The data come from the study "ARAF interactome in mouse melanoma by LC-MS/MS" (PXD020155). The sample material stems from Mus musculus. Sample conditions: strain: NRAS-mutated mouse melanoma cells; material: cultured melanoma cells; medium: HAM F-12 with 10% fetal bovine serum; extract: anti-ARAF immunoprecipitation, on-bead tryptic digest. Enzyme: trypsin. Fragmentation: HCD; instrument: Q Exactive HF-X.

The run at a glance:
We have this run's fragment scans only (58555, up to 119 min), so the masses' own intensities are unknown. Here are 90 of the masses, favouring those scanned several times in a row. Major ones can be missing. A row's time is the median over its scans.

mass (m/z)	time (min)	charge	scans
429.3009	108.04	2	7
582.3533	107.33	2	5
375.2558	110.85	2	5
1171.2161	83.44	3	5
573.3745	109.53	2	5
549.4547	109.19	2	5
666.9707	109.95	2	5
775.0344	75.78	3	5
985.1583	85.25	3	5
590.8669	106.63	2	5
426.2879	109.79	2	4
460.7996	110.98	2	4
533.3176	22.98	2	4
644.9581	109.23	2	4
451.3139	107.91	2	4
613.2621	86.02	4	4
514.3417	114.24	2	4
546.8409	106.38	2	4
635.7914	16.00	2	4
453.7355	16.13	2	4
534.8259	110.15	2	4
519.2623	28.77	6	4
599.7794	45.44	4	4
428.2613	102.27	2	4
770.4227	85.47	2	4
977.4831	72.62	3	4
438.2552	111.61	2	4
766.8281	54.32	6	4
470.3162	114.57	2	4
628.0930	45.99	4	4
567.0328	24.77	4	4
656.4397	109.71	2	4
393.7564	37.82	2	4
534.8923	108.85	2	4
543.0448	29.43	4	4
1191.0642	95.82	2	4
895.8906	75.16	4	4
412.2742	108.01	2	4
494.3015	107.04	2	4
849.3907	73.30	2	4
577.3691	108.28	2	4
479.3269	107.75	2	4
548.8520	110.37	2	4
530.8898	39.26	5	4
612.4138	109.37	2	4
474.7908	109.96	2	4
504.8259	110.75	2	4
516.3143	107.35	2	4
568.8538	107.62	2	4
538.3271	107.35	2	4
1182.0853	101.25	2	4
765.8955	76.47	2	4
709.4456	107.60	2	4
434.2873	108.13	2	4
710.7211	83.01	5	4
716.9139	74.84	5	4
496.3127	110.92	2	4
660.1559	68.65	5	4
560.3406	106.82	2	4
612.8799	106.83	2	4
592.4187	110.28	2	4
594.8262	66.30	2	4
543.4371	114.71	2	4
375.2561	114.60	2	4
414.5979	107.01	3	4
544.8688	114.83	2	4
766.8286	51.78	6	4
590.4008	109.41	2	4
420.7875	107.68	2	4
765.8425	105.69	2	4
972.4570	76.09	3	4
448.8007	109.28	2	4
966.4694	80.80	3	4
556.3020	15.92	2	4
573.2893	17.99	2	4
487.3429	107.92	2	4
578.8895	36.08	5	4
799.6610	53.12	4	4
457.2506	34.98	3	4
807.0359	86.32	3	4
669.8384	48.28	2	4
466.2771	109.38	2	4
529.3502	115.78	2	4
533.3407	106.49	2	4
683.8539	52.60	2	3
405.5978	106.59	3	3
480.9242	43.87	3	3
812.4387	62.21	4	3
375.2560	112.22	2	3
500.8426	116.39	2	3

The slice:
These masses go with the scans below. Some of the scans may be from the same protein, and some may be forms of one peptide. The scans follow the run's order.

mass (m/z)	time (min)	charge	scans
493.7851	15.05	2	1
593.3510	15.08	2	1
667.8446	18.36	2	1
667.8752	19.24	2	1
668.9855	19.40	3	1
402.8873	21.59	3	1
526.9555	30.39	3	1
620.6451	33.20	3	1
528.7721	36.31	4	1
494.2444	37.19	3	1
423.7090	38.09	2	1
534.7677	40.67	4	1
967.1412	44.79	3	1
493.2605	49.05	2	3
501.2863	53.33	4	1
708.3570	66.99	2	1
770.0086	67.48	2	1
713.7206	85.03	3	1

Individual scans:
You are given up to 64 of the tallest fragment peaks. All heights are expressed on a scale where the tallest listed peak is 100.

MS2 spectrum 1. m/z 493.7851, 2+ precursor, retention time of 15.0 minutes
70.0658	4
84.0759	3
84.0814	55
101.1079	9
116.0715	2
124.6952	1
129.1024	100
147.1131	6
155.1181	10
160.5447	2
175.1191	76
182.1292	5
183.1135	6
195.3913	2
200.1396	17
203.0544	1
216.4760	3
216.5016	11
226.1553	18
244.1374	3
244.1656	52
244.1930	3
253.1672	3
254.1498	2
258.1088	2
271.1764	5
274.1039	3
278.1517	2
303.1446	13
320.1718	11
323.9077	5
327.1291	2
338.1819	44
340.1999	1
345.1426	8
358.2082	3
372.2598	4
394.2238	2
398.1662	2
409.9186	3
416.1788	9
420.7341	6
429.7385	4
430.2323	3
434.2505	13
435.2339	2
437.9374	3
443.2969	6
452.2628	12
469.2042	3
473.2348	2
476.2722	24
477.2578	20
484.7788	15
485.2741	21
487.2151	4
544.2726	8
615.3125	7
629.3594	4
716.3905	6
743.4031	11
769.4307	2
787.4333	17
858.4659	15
Leading candidate: KAASGEAKPK
Posterior probability: 0.99
Other candidates: none in contention
What each peak is: {"imm(P)": 70.0658, "imm(K-17)": 84.0814, "a1": 101.1079, "y1-18": 129.1024, "y1": 147.1131, "b2-18": 182.1292, "b2-17": 183.1135, "b2": 200.1396, "y2-18": 226.1553, "y2": 244.1656, "b3-18": 253.1672, "b3-17": 254.1498, "GEA internal": 258.1088, "b3": 271.1764, "SGE internal": 274.1039, "b4-18": 340.1999, "ASGE internal": 345.1426, "b4": 358.2082, "y3": 372.2598, "y8^2": 394.2238, "b9^2": 420.7341, "y9^2": 429.7385, "y4": 443.2969, "prec-18^2": 484.7788, "prec-17^2": 485.2741, "b6": 544.2726, "b7": 615.3125, "y6": 629.3594, "y7": 716.3905, "b8": 743.4031, "y8-18": 769.4307, "y8": 787.4333, "y9": 858.4659}

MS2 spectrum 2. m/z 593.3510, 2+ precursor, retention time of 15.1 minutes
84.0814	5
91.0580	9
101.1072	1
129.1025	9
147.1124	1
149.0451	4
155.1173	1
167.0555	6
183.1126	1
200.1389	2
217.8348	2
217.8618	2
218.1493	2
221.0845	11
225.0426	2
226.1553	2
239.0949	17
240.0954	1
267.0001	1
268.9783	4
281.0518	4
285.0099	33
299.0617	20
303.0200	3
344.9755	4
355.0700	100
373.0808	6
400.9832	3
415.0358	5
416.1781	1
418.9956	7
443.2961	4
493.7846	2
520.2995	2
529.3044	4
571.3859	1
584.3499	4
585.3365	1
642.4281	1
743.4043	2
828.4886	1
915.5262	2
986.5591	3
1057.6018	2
Against scan 1, this peptide measures about 199.13 Da heavier. Recurring here: that scan's b2, b8 and y1. Shifted by that mass, divided by the ion's charge: scan 1's b9^2 to 520.2995 (b11^2 here), y2 to 443.2961 (y4 here), y3 to 571.3859 (y5 here), y4 to 642.4281 (y6 here), y6 to 828.4886 (y8 here).
Leading candidate: KAASGEAKPKAK
Posterior probability: 0.90
Other candidates: none in contention
What each peak is: {"imm(K-17)": 84.0814, "a1": 101.1072, "y1-18": 129.1025, "y1": 147.1124, "b2-17": 183.1126, "b2": 200.1389, "y2": 218.1493, "y4": 443.2961, "y10^2": 493.7846, "b11^2": 520.2995, "y11^2": 529.3044, "y5": 571.3859, "prec-18^2": 584.3499, "y6": 642.4281, "b8": 743.4043, "y8": 828.4886, "y9": 915.5262, "y10": 986.5591, "y11": 1057.6018}

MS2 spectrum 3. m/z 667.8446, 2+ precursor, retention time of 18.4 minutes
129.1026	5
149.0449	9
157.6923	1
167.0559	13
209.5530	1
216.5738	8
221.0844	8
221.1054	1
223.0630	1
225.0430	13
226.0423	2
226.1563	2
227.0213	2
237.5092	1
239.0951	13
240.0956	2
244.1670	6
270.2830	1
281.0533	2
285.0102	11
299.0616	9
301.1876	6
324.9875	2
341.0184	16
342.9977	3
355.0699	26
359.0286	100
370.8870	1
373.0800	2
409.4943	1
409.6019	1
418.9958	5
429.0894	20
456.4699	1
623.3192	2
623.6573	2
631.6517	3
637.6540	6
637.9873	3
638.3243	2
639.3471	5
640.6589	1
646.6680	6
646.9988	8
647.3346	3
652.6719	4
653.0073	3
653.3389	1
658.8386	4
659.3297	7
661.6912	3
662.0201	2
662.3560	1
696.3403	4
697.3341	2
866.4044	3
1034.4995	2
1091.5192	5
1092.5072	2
Leading candidate: GPSGERGAPGPAGPK
Posterior probability: 0.60
Other candidates: none in contention
What each peak is: {"y1-18": 129.1026, "y2-18": 226.1563, "y2": 244.1670, "y3": 301.1876, "prec-18^2": 658.8386, "prec-17^2": 659.3297, "b10": 866.4044, "b12": 1034.4995, "b13": 1091.5192}

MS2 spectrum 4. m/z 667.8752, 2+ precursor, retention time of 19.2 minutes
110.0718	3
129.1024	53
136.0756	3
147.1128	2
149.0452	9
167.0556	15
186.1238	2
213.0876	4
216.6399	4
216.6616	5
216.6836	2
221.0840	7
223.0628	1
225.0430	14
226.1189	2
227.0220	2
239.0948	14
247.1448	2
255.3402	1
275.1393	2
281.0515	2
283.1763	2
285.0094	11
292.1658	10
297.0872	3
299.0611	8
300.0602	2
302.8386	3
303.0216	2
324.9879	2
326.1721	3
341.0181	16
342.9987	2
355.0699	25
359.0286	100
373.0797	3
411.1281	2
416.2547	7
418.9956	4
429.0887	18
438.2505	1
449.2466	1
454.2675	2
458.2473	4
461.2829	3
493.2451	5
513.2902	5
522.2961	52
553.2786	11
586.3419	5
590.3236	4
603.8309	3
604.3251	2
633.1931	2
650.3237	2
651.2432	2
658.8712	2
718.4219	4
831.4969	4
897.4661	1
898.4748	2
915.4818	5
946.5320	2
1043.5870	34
Leading candidate: YKPDLKEASRK
Posterior probability: 0.99
Other candidates: none in contention
What each peak is: {"y1-18": 129.1024, "imm(Y)": 136.0756, "y1": 147.1128, "b2-17": 275.1393, "b2": 292.1658, "PDL internal": 326.1721, "y7^2": 416.2547, "KPDL internal": 454.2675, "y4": 461.2829, "y9-18^2": 513.2902, "y9^2": 522.2961, "y10^2": 586.3419, "y5": 590.3236, "prec-18^2": 658.8712, "y6": 718.4219, "y7": 831.4969, "y8": 946.5320, "y9": 1043.5870}

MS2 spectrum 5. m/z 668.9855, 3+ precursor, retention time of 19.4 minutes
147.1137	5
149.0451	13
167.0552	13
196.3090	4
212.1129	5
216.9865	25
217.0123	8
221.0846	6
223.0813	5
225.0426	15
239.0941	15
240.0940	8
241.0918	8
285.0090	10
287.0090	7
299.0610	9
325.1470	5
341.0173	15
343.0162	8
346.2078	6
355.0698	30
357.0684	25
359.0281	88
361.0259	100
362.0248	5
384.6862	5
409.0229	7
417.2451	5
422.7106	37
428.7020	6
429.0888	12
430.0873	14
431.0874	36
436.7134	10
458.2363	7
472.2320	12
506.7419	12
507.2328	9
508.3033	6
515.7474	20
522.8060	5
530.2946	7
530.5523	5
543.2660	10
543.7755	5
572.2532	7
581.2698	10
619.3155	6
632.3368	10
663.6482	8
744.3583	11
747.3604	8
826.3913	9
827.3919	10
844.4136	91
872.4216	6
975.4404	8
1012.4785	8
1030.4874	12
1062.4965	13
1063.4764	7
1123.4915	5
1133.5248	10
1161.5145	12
Leading candidate: KERNTDQASMPDNTAAQK
Posterior probability: 0.99
Other candidates: none in contention
What each peak is: {"y1": 147.1137, "y3": 346.2078, "y4": 417.2451, "y8^2": 422.7106, "b7^2": 436.7134, "b8^2": 472.2320, "b9-18^2": 506.7419, "b9-17^2": 507.2328, "b9^2": 515.7474, "b10^2": 581.2698, "y6": 632.3368, "b6": 744.3583, "y7": 747.3604, "y8-17": 827.3919, "y8": 844.4136, "b7": 872.4216, "b9-18": 1012.4785, "b9": 1030.4874, "y10": 1062.4965, "y11": 1133.5248}

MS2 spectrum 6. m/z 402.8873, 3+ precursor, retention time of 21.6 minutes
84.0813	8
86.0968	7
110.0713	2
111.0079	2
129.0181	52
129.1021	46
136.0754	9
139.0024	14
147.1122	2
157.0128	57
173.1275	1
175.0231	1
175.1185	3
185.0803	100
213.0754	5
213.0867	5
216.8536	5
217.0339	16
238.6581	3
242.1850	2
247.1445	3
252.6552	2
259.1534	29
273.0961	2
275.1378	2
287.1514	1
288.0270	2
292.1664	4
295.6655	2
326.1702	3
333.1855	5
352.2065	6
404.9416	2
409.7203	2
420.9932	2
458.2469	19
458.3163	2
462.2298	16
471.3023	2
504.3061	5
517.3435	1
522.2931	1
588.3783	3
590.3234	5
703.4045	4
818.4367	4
Compared with scan 4, the neutral mass is about 128.10 Da lighter. The peaks in common include scan 4's b2. Shifted by that mass, divided by the ion's charge: that scan's y4 to 333.1855 (y3 here), y5 to 462.2298 (y4 here), y6 to 590.3234 (y5 here), y7 to 703.4045 (y6 here), y7^2 to 352.2065 (y6^2 here).
Leading candidate: YKPDLKEASR
Posterior probability: 0.99
Other candidates: none in contention
What each peak is: {"imm(K-17)": 84.0813, "imm(L/I)": 86.0968, "imm(Y)": 136.0754, "y1": 175.1185, "b2-17": 275.1378, "y5-17^2": 287.1514, "b2": 292.1664, "y5^2": 295.6655, "y3": 333.1855, "y6^2": 352.2065, "y7^2": 409.7203, "y8^2": 458.2469, "y4": 462.2298, "y9^2": 522.2931, "y5": 590.3234, "y6": 703.4045, "y7": 818.4367}

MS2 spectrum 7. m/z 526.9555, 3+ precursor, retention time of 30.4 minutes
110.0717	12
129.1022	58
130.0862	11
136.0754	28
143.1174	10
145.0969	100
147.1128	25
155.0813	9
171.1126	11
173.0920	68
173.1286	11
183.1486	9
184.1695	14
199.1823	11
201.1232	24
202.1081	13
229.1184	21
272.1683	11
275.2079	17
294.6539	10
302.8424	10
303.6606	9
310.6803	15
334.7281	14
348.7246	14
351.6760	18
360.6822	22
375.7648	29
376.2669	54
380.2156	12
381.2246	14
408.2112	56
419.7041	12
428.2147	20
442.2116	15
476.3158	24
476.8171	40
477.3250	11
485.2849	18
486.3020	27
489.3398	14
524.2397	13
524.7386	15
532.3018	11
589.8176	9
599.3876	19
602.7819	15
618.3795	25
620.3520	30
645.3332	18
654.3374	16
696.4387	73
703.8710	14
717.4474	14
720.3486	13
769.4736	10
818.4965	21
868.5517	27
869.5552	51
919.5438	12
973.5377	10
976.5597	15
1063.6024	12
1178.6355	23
Leading candidate: RGGHPTNYPIITPR
Posterior probability: 0.99
Other candidates: none in contention
What each peak is: {"imm(H)": 110.0717, "imm(Y)": 136.0754, "y2": 272.1683, "b6-18^2": 294.6539, "b6^2": 303.6606, "y6^2": 348.7246, "b7-18^2": 351.6760, "b7^2": 360.6822, "a4": 380.2156, "b4": 408.2112, "b8^2": 442.2116, "y4": 486.3020, "y5": 599.3876, "b12-18^2": 645.3332, "b12^2": 654.3374, "y6": 696.4387, "b7": 720.3486, "y8": 973.5377}

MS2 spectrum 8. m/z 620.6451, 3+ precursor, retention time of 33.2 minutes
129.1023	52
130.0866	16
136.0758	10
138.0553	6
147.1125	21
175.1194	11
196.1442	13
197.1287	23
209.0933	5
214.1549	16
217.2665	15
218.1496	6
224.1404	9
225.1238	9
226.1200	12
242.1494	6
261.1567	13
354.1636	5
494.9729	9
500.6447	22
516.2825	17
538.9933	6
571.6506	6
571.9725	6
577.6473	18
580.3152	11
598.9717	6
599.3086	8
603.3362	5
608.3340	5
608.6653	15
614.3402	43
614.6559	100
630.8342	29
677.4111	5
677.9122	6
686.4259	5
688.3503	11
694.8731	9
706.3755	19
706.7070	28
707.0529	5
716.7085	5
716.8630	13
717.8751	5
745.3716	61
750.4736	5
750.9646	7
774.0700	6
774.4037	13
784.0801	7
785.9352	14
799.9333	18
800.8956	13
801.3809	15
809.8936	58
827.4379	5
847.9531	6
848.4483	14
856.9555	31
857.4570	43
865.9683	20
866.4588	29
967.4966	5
Leading candidate: QLEGGDTQGTNRVLSER
Posterior probability: 0.99
Other candidates: none in contention
What each peak is: {"y1": 175.1194, "a2": 214.1549, "b2-18": 224.1404, "b2-17": 225.1238, "b2": 242.1494, "b3-17": 354.1636, "y9^2": 516.2825, "y10^2": 580.3152, "y5": 603.3362, "y11^2": 630.8342, "y12^2": 688.3503, "y13^2": 716.8630, "y14^2": 745.3716, "y15-18^2": 800.8956, "y15-17^2": 801.3809, "y15^2": 809.8936}

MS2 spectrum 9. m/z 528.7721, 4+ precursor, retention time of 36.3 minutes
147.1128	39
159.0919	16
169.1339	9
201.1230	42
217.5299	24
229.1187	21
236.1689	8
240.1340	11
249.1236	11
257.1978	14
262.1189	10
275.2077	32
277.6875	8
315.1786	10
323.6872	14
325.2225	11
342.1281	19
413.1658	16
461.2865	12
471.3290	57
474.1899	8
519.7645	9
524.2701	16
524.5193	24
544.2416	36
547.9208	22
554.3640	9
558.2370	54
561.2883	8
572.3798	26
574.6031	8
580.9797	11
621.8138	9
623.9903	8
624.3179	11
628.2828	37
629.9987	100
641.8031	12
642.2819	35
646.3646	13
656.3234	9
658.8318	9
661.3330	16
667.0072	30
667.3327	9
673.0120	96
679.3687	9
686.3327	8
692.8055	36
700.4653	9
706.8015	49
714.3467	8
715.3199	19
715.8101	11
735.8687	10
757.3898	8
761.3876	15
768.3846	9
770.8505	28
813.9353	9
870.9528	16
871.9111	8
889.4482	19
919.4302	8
Leading candidate: unknown

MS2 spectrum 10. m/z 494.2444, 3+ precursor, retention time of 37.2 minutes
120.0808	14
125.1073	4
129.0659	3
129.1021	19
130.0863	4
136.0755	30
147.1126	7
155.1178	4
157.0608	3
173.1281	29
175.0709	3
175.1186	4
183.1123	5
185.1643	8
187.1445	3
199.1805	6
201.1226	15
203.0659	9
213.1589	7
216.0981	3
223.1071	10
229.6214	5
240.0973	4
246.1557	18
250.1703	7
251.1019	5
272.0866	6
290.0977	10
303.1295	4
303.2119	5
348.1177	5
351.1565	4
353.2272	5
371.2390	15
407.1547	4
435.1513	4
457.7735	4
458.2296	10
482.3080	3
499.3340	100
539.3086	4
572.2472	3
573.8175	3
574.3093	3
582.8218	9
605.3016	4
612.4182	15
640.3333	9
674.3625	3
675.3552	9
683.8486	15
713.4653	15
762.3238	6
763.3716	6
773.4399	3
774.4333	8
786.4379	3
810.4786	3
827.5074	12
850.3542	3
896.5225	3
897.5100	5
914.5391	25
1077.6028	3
Leading candidate: QQEGFKGTFPDAR
Posterior probability: 0.90
Other candidates: none in contention
What each peak is: {"imm(F)": 120.0808, "y1": 175.1186, "y4^2": 229.6214, "b2-17": 240.0973, "y2": 246.1557, "b5-18": 572.2472, "y5": 605.3016, "y7": 763.3716}
Looks chimeric with: LSDSYSNTLPVRK (3+, m/z 493.93): y1 147.1126, b2 201.1226, y2 303.2119, y4 499.3340, y5 612.4182, y6 713.4653, y7 827.5074, y8 914.5391, y9 1077.6028

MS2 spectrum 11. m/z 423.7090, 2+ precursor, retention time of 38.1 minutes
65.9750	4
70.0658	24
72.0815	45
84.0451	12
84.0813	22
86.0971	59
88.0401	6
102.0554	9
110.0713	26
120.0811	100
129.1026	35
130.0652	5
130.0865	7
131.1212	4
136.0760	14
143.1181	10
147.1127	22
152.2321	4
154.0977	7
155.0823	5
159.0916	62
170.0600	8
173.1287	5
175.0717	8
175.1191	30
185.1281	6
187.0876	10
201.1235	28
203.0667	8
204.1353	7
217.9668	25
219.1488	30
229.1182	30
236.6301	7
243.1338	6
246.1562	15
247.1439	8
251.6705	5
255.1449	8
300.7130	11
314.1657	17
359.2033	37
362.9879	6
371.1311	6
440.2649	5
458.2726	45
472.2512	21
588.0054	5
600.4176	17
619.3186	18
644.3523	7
Leading candidate: DSWVSPR
Posterior probability: 0.90
Other candidates: none in contention
What each peak is: {"imm(P)": 70.0658, "imm(V)": 72.0815, "a1": 88.0401, "imm(W)": 159.0916, "a2": 175.0717, "y1": 175.1191, "b2": 203.0667, "y2-17": 255.1449, "y5-17^2": 314.1657, "y3": 359.2033, "b3-18": 371.1311, "y4-18": 440.2649, "y4": 458.2726, "y5": 644.3523}

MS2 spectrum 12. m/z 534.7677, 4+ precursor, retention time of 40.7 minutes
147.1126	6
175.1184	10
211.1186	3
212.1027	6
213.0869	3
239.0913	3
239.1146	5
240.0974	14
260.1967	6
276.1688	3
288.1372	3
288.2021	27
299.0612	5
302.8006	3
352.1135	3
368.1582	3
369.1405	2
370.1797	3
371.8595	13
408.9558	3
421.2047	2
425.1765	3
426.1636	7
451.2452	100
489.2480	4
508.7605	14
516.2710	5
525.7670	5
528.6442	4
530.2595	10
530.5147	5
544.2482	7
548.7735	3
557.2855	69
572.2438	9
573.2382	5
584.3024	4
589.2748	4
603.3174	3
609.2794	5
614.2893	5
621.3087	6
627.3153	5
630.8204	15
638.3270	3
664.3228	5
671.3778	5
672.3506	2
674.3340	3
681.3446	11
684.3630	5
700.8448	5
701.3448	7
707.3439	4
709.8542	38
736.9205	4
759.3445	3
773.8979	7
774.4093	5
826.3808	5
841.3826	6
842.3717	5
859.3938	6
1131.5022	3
Leading candidate: QQEGFKGTFPDAREQEIR
Posterior probability: 0.99
Other candidates: none in contention
What each peak is: {"y1": 175.1184, "PD internal": 213.0869, "b2-18": 239.1146, "b2-17": 240.0974, "FK internal": 276.1688, "y2": 288.2021, "b3-18": 368.1582, "b3-17": 369.1405, "y9^3": 371.8595, "b4-18": 425.1765, "b4-17": 426.1636, "y7^2": 451.2452, "y8^2": 508.7605, "y13^3": 516.2710, "prec-18^4": 530.2595, "prec-17^4": 530.5147, "y9-17^2": 548.7735, "y9^2": 557.2855, "b5-18": 572.2438, "y15^3": 584.3024, "b11-18^2": 609.2794, "y16^3": 627.3153, "y10^2": 630.8204, "y11^2": 681.3446, "y12-18^2": 700.8448, "y12-17^2": 701.3448, "y12^2": 709.8542, "y13^2": 773.8979, "b8-17": 859.3938}

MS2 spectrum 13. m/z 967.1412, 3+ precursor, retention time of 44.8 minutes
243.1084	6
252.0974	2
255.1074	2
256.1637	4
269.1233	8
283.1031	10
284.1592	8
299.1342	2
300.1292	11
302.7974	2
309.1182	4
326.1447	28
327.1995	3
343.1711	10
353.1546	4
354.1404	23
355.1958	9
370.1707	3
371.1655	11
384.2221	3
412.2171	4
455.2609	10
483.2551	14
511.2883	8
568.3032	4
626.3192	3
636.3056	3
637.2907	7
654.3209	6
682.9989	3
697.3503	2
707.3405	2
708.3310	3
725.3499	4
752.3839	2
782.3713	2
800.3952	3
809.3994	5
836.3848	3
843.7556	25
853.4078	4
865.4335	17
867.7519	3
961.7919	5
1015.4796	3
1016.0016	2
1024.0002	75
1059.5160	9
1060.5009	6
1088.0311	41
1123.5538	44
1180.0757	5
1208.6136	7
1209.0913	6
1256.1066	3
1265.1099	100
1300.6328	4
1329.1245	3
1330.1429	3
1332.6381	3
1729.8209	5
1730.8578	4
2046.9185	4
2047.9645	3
Leading candidate: GANGAP(+15.99)GIAGAP(+15.99)GFP(+15.99)GARGPSGPQGPSGPP(+15.99)GPK
Posterior probability: 0.35
Other candidates: none in contention
What each peak is: {"b3": 243.1084, "b4-17": 283.1031, "y3-17": 284.1592, "GAP(+15.99)G internal": 299.1342, "b4": 300.1292, "a5": 343.1711, "b5-18": 353.1546, "b5-17": 354.1404, "AP(+15.99)GI internal": 355.1958, "SGPQ internal": 370.1707, "b5": 371.1655, "P(+15.99)GIAG internal": 412.2171, "P(+15.99)GIAGA internal": 483.2551, "y5": 511.2883, "y6": 568.3032, "a8": 626.3192, "b8-18": 636.3056, "b8-17": 637.2907, "b8": 654.3209, "b9-18": 707.3405, "b9-17": 708.3310, "b9": 725.3499, "y8": 752.3839, "b10": 782.3713, "y18-17^2": 800.3952, "y9": 809.3994, "b11-17": 836.3848, "b11": 853.4078, "y19^2": 865.4335, "y22-17^2": 1015.4796, "y22^2": 1024.0002, "y23^2": 1059.5160, "y24^2": 1088.0311, "y25^2": 1123.5538, "y26^2": 1180.0757, "y27^2": 1208.6136, "y28-18^2": 1256.1066, "y28^2": 1265.1099, "y29^2": 1300.6328, "y30^2": 1329.1245, "y15": 1332.6381, "y19": 1729.8209}

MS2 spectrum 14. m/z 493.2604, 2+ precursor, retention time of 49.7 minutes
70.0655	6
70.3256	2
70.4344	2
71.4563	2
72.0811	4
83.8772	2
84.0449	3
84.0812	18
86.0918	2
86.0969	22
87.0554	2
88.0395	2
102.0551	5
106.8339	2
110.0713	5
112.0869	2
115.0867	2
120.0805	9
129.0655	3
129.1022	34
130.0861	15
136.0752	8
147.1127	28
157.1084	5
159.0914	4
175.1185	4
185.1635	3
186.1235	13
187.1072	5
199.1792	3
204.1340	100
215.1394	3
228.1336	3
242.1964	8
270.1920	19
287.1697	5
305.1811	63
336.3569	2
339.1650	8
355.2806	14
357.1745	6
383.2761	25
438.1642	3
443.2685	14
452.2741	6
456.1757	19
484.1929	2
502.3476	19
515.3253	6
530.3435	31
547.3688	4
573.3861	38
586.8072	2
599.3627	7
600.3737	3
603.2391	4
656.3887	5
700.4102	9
Leading candidate: no reliable match

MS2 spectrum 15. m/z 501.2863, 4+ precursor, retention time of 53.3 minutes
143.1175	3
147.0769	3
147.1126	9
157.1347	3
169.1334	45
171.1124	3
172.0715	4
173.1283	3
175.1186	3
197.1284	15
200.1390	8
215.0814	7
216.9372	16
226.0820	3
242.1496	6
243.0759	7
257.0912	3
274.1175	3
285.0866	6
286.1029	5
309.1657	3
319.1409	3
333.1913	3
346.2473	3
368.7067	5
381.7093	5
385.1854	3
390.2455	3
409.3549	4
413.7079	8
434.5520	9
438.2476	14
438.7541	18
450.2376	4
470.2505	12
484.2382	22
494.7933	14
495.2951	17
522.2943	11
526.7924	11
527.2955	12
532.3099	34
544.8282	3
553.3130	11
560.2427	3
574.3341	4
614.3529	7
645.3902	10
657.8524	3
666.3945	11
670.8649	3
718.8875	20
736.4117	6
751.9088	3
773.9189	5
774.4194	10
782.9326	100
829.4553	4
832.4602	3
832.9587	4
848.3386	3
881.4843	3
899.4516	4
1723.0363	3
Leading candidate: AGIPVPGRTPNLYIYSRK
Posterior probability: 0.90
Other candidates: none in contention
What each peak is: {"y1": 147.1126, "b3": 242.1496, "y3": 390.2455, "y13^3": 522.2943, "y4": 553.3130, "b7-18": 574.3341, "y5": 666.3945, "y13-17^2": 774.4194, "y13^2": 782.9326, "y6": 829.4553, "y14^2": 832.4602, "y14^2 iso1": 832.9587}

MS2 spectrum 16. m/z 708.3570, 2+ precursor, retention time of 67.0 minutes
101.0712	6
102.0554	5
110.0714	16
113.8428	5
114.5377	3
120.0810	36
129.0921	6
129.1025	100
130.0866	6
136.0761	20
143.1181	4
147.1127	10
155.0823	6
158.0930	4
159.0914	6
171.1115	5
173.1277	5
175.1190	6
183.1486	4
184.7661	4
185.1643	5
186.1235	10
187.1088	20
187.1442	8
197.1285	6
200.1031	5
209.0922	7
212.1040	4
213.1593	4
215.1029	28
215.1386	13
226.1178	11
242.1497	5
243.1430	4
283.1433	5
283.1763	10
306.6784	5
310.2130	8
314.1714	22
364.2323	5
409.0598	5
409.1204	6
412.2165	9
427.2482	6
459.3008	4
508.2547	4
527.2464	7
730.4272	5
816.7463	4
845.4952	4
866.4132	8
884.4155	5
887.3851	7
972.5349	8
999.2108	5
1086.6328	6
Leading candidate: no peptide assigned

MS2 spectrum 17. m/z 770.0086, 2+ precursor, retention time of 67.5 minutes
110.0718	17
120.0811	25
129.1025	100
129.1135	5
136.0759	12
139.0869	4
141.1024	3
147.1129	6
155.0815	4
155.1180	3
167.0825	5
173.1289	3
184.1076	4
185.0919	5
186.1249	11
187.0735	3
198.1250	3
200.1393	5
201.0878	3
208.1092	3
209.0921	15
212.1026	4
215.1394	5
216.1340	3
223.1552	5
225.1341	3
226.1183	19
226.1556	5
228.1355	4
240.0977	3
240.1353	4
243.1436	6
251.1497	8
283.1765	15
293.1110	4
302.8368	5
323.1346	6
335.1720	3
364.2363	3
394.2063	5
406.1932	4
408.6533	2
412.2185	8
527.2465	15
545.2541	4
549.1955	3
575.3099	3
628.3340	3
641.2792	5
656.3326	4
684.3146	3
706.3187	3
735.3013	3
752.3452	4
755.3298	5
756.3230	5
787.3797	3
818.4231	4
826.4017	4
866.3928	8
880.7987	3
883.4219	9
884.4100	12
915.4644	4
Leading candidate: not identified

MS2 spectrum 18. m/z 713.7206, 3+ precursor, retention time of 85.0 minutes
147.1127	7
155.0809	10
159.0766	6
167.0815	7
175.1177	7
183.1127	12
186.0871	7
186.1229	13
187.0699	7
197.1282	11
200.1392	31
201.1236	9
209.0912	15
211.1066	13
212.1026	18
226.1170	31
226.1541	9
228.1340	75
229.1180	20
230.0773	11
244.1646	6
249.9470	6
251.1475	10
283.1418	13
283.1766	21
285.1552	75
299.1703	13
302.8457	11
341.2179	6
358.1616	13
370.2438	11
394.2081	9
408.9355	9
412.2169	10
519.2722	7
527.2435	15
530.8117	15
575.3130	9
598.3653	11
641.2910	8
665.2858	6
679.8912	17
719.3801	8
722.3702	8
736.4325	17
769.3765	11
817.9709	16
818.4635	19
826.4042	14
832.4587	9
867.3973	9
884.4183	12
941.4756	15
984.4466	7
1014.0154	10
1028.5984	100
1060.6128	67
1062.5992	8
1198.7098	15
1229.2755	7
Leading candidate: LDEFYIGQIPLKEVTFAR
Posterior probability: 0.90
Other candidates: none in contention
What each peak is: {"y1": 175.1177, "a2": 201.1236, "b2-18": 211.1066, "b2": 229.1180, "IGQ internal": 299.1703, "b3": 358.1616, "y9^2": 530.8117, "y12^2": 679.8912, "y6": 722.3702, "y13^2": 736.4325, "y14^2": 817.9709, "y7-18": 832.4587, "y9": 1060.6128}

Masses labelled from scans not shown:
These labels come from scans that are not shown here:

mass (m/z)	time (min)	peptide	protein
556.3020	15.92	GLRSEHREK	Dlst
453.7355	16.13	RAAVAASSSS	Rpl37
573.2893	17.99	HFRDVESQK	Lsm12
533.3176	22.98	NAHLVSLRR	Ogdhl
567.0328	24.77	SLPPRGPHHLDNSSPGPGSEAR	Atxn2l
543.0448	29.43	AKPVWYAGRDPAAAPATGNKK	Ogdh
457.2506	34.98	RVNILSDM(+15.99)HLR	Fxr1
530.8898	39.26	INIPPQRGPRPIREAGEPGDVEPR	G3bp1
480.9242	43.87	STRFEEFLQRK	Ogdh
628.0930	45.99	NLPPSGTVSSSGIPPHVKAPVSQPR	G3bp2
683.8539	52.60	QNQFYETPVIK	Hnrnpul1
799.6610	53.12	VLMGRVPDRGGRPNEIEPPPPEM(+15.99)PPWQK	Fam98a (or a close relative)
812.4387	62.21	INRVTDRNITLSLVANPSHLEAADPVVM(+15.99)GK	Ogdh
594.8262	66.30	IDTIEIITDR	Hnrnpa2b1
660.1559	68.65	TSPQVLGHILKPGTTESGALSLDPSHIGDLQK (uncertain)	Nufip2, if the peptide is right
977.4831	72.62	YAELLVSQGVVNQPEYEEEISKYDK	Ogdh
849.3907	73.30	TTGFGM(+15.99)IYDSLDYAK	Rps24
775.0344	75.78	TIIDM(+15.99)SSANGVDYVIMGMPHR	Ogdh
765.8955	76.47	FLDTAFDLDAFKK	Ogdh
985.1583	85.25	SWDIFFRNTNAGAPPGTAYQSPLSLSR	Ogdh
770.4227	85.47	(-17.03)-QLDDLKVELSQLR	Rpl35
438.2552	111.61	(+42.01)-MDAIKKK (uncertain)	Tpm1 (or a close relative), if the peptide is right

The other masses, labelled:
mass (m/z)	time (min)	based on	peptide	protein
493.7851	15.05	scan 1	KAASGEAKPK	H1-4 (or a close relative)
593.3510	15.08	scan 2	KAASGEAKPKAK	H1-4 (or a close relative)
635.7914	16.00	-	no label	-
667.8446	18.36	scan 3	GPSGERGAPGPAGPK (uncertain)	Col1a1, if the peptide is right
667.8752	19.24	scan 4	YKPDLKEASRK	Son
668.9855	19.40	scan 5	KERNTDQASMPDNTAAQK	Myh9 (or a close relative)
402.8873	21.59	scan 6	YKPDLKEASR	Son
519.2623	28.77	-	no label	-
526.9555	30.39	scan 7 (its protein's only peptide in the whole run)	RGGHPTNYPIITPR	Emid1 (rests on one peptide)
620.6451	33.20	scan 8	QLEGGDTQGTNRVLSER	Setd1a
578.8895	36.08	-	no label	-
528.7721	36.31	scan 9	no label	-
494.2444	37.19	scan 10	QQEGFKGTFPDAR	Nono
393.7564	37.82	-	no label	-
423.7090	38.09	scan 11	DSWVSPR	Zzz3
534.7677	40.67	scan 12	QQEGFKGTFPDAREQEIR	Nono
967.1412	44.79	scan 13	GANGAP(+15.99)GIAGAP(+15.99)GFP(+15.99)GARGPSGPQGPSGPP(+15.99)GPK (only a guess)	Col1a1, if the peptide is right
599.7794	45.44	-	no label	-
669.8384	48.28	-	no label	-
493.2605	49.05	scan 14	no label	-
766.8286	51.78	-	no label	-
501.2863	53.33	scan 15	AGIPVPGRTPNLYIYSRK	Zzz3
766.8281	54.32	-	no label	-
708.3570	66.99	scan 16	no label	-
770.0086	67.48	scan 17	no label	-
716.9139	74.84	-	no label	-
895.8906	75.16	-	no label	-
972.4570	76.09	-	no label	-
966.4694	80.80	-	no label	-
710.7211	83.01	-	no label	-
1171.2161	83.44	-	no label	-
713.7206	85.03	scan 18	LDEFYIGQIPLKEVTFAR	Setd1a
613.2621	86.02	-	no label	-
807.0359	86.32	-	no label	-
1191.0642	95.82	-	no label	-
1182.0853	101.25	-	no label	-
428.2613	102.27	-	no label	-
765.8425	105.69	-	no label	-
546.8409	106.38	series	likely an ethoxylated polymer, in a series 44.026 Da apart in neutral mass	-
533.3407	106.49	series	likely an ethoxylated polymer, in a series 44.026 Da apart in neutral mass	-
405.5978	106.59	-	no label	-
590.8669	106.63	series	likely an ethoxylated polymer, in a series 44.026 Da apart in neutral mass	-
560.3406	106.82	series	likely an ethoxylated polymer, in a series 44.026 Da apart in neutral mass	-
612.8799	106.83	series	likely an ethoxylated polymer, in a series 44.026 Da apart in neutral mass	-
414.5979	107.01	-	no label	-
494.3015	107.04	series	likely an ethoxylated polymer, in a series 44.026 Da apart in neutral mass	-
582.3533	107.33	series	likely an ethoxylated polymer, in a series 44.026 Da apart in neutral mass	-
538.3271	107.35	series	likely an ethoxylated polymer, in a series 44.026 Da apart in neutral mass	-
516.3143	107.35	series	likely an ethoxylated polymer, in a series 44.026 Da apart in neutral mass	-
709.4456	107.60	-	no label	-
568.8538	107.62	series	likely an ethoxylated polymer, in a series 44.026 Da apart in neutral mass	-
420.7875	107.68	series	likely an ethoxylated polymer, in a series 44.026 Da apart in neutral mass	-
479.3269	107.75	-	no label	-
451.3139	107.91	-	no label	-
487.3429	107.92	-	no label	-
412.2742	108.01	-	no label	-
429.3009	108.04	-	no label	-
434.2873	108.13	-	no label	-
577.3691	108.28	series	likely an ethoxylated polymer, in a series 44.026 Da apart in neutral mass	-
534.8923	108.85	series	likely an ethoxylated polymer, in a series 44.026 Da apart in neutral mass	-
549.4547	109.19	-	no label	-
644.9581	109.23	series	likely an ethoxylated polymer, in a series 44.026 Da apart in neutral mass	-
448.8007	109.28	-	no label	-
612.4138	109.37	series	likely an ethoxylated polymer, in a series 44.026 Da apart in neutral mass	-
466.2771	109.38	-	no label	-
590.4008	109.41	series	likely an ethoxylated polymer, in a series 44.026 Da apart in neutral mass	-
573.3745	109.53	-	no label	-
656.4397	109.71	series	likely an ethoxylated polymer, in a series 44.026 Da apart in neutral mass	-
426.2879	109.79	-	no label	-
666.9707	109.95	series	likely an ethoxylated polymer, in a series 44.026 Da apart in neutral mass	-
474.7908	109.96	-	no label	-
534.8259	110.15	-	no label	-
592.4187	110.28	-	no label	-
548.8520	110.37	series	likely an ethoxylated polymer, in a series 44.026 Da apart in neutral mass	-
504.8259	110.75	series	likely an ethoxylated polymer, in a series 44.026 Da apart in neutral mass	-
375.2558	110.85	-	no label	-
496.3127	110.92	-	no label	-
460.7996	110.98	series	likely an ethoxylated polymer, in a series 44.026 Da apart in neutral mass	-
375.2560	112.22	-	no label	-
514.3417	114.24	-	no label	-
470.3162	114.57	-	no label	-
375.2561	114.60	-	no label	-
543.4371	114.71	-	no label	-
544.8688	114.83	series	likely an ethoxylated polymer, in a series 44.026 Da apart in neutral mass	-
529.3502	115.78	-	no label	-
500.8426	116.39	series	likely an ethoxylated polymer, in a series 44.026 Da apart in neutral mass	-

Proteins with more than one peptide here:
- Scans 1 and 2: 2 peptides of Histone H1.4 (H1-4, P43274). These scans cover residues 110-121 of its 219 residues. Each could also come from a close relative.
- Scans 4 and 6: 2 peptides of Protein SON (Son, Q9QX47). These scans cover residues 79-89 of its 2444 residues.
- Scans 8 and 18: 2 peptides of Histone-lysine N-methyltransferase SETD1A (Setd1a, E9PYH6). These scans cover residues 83-100 and 1529-1545 of its 1716 residues.
- Scans 10 and 12: 2 peptides of Non-POU domain-containing octamer-binding protein (Nono, Q99K48). These scans cover residues 368-385 of its 473 residues.
- Scans 11 and 15: 2 peptides of ZZ-type zinc finger-containing protein 3 (Zzz3, Q6KAQ7). These scans cover residues 85-91 and 716-733 of its 910 residues.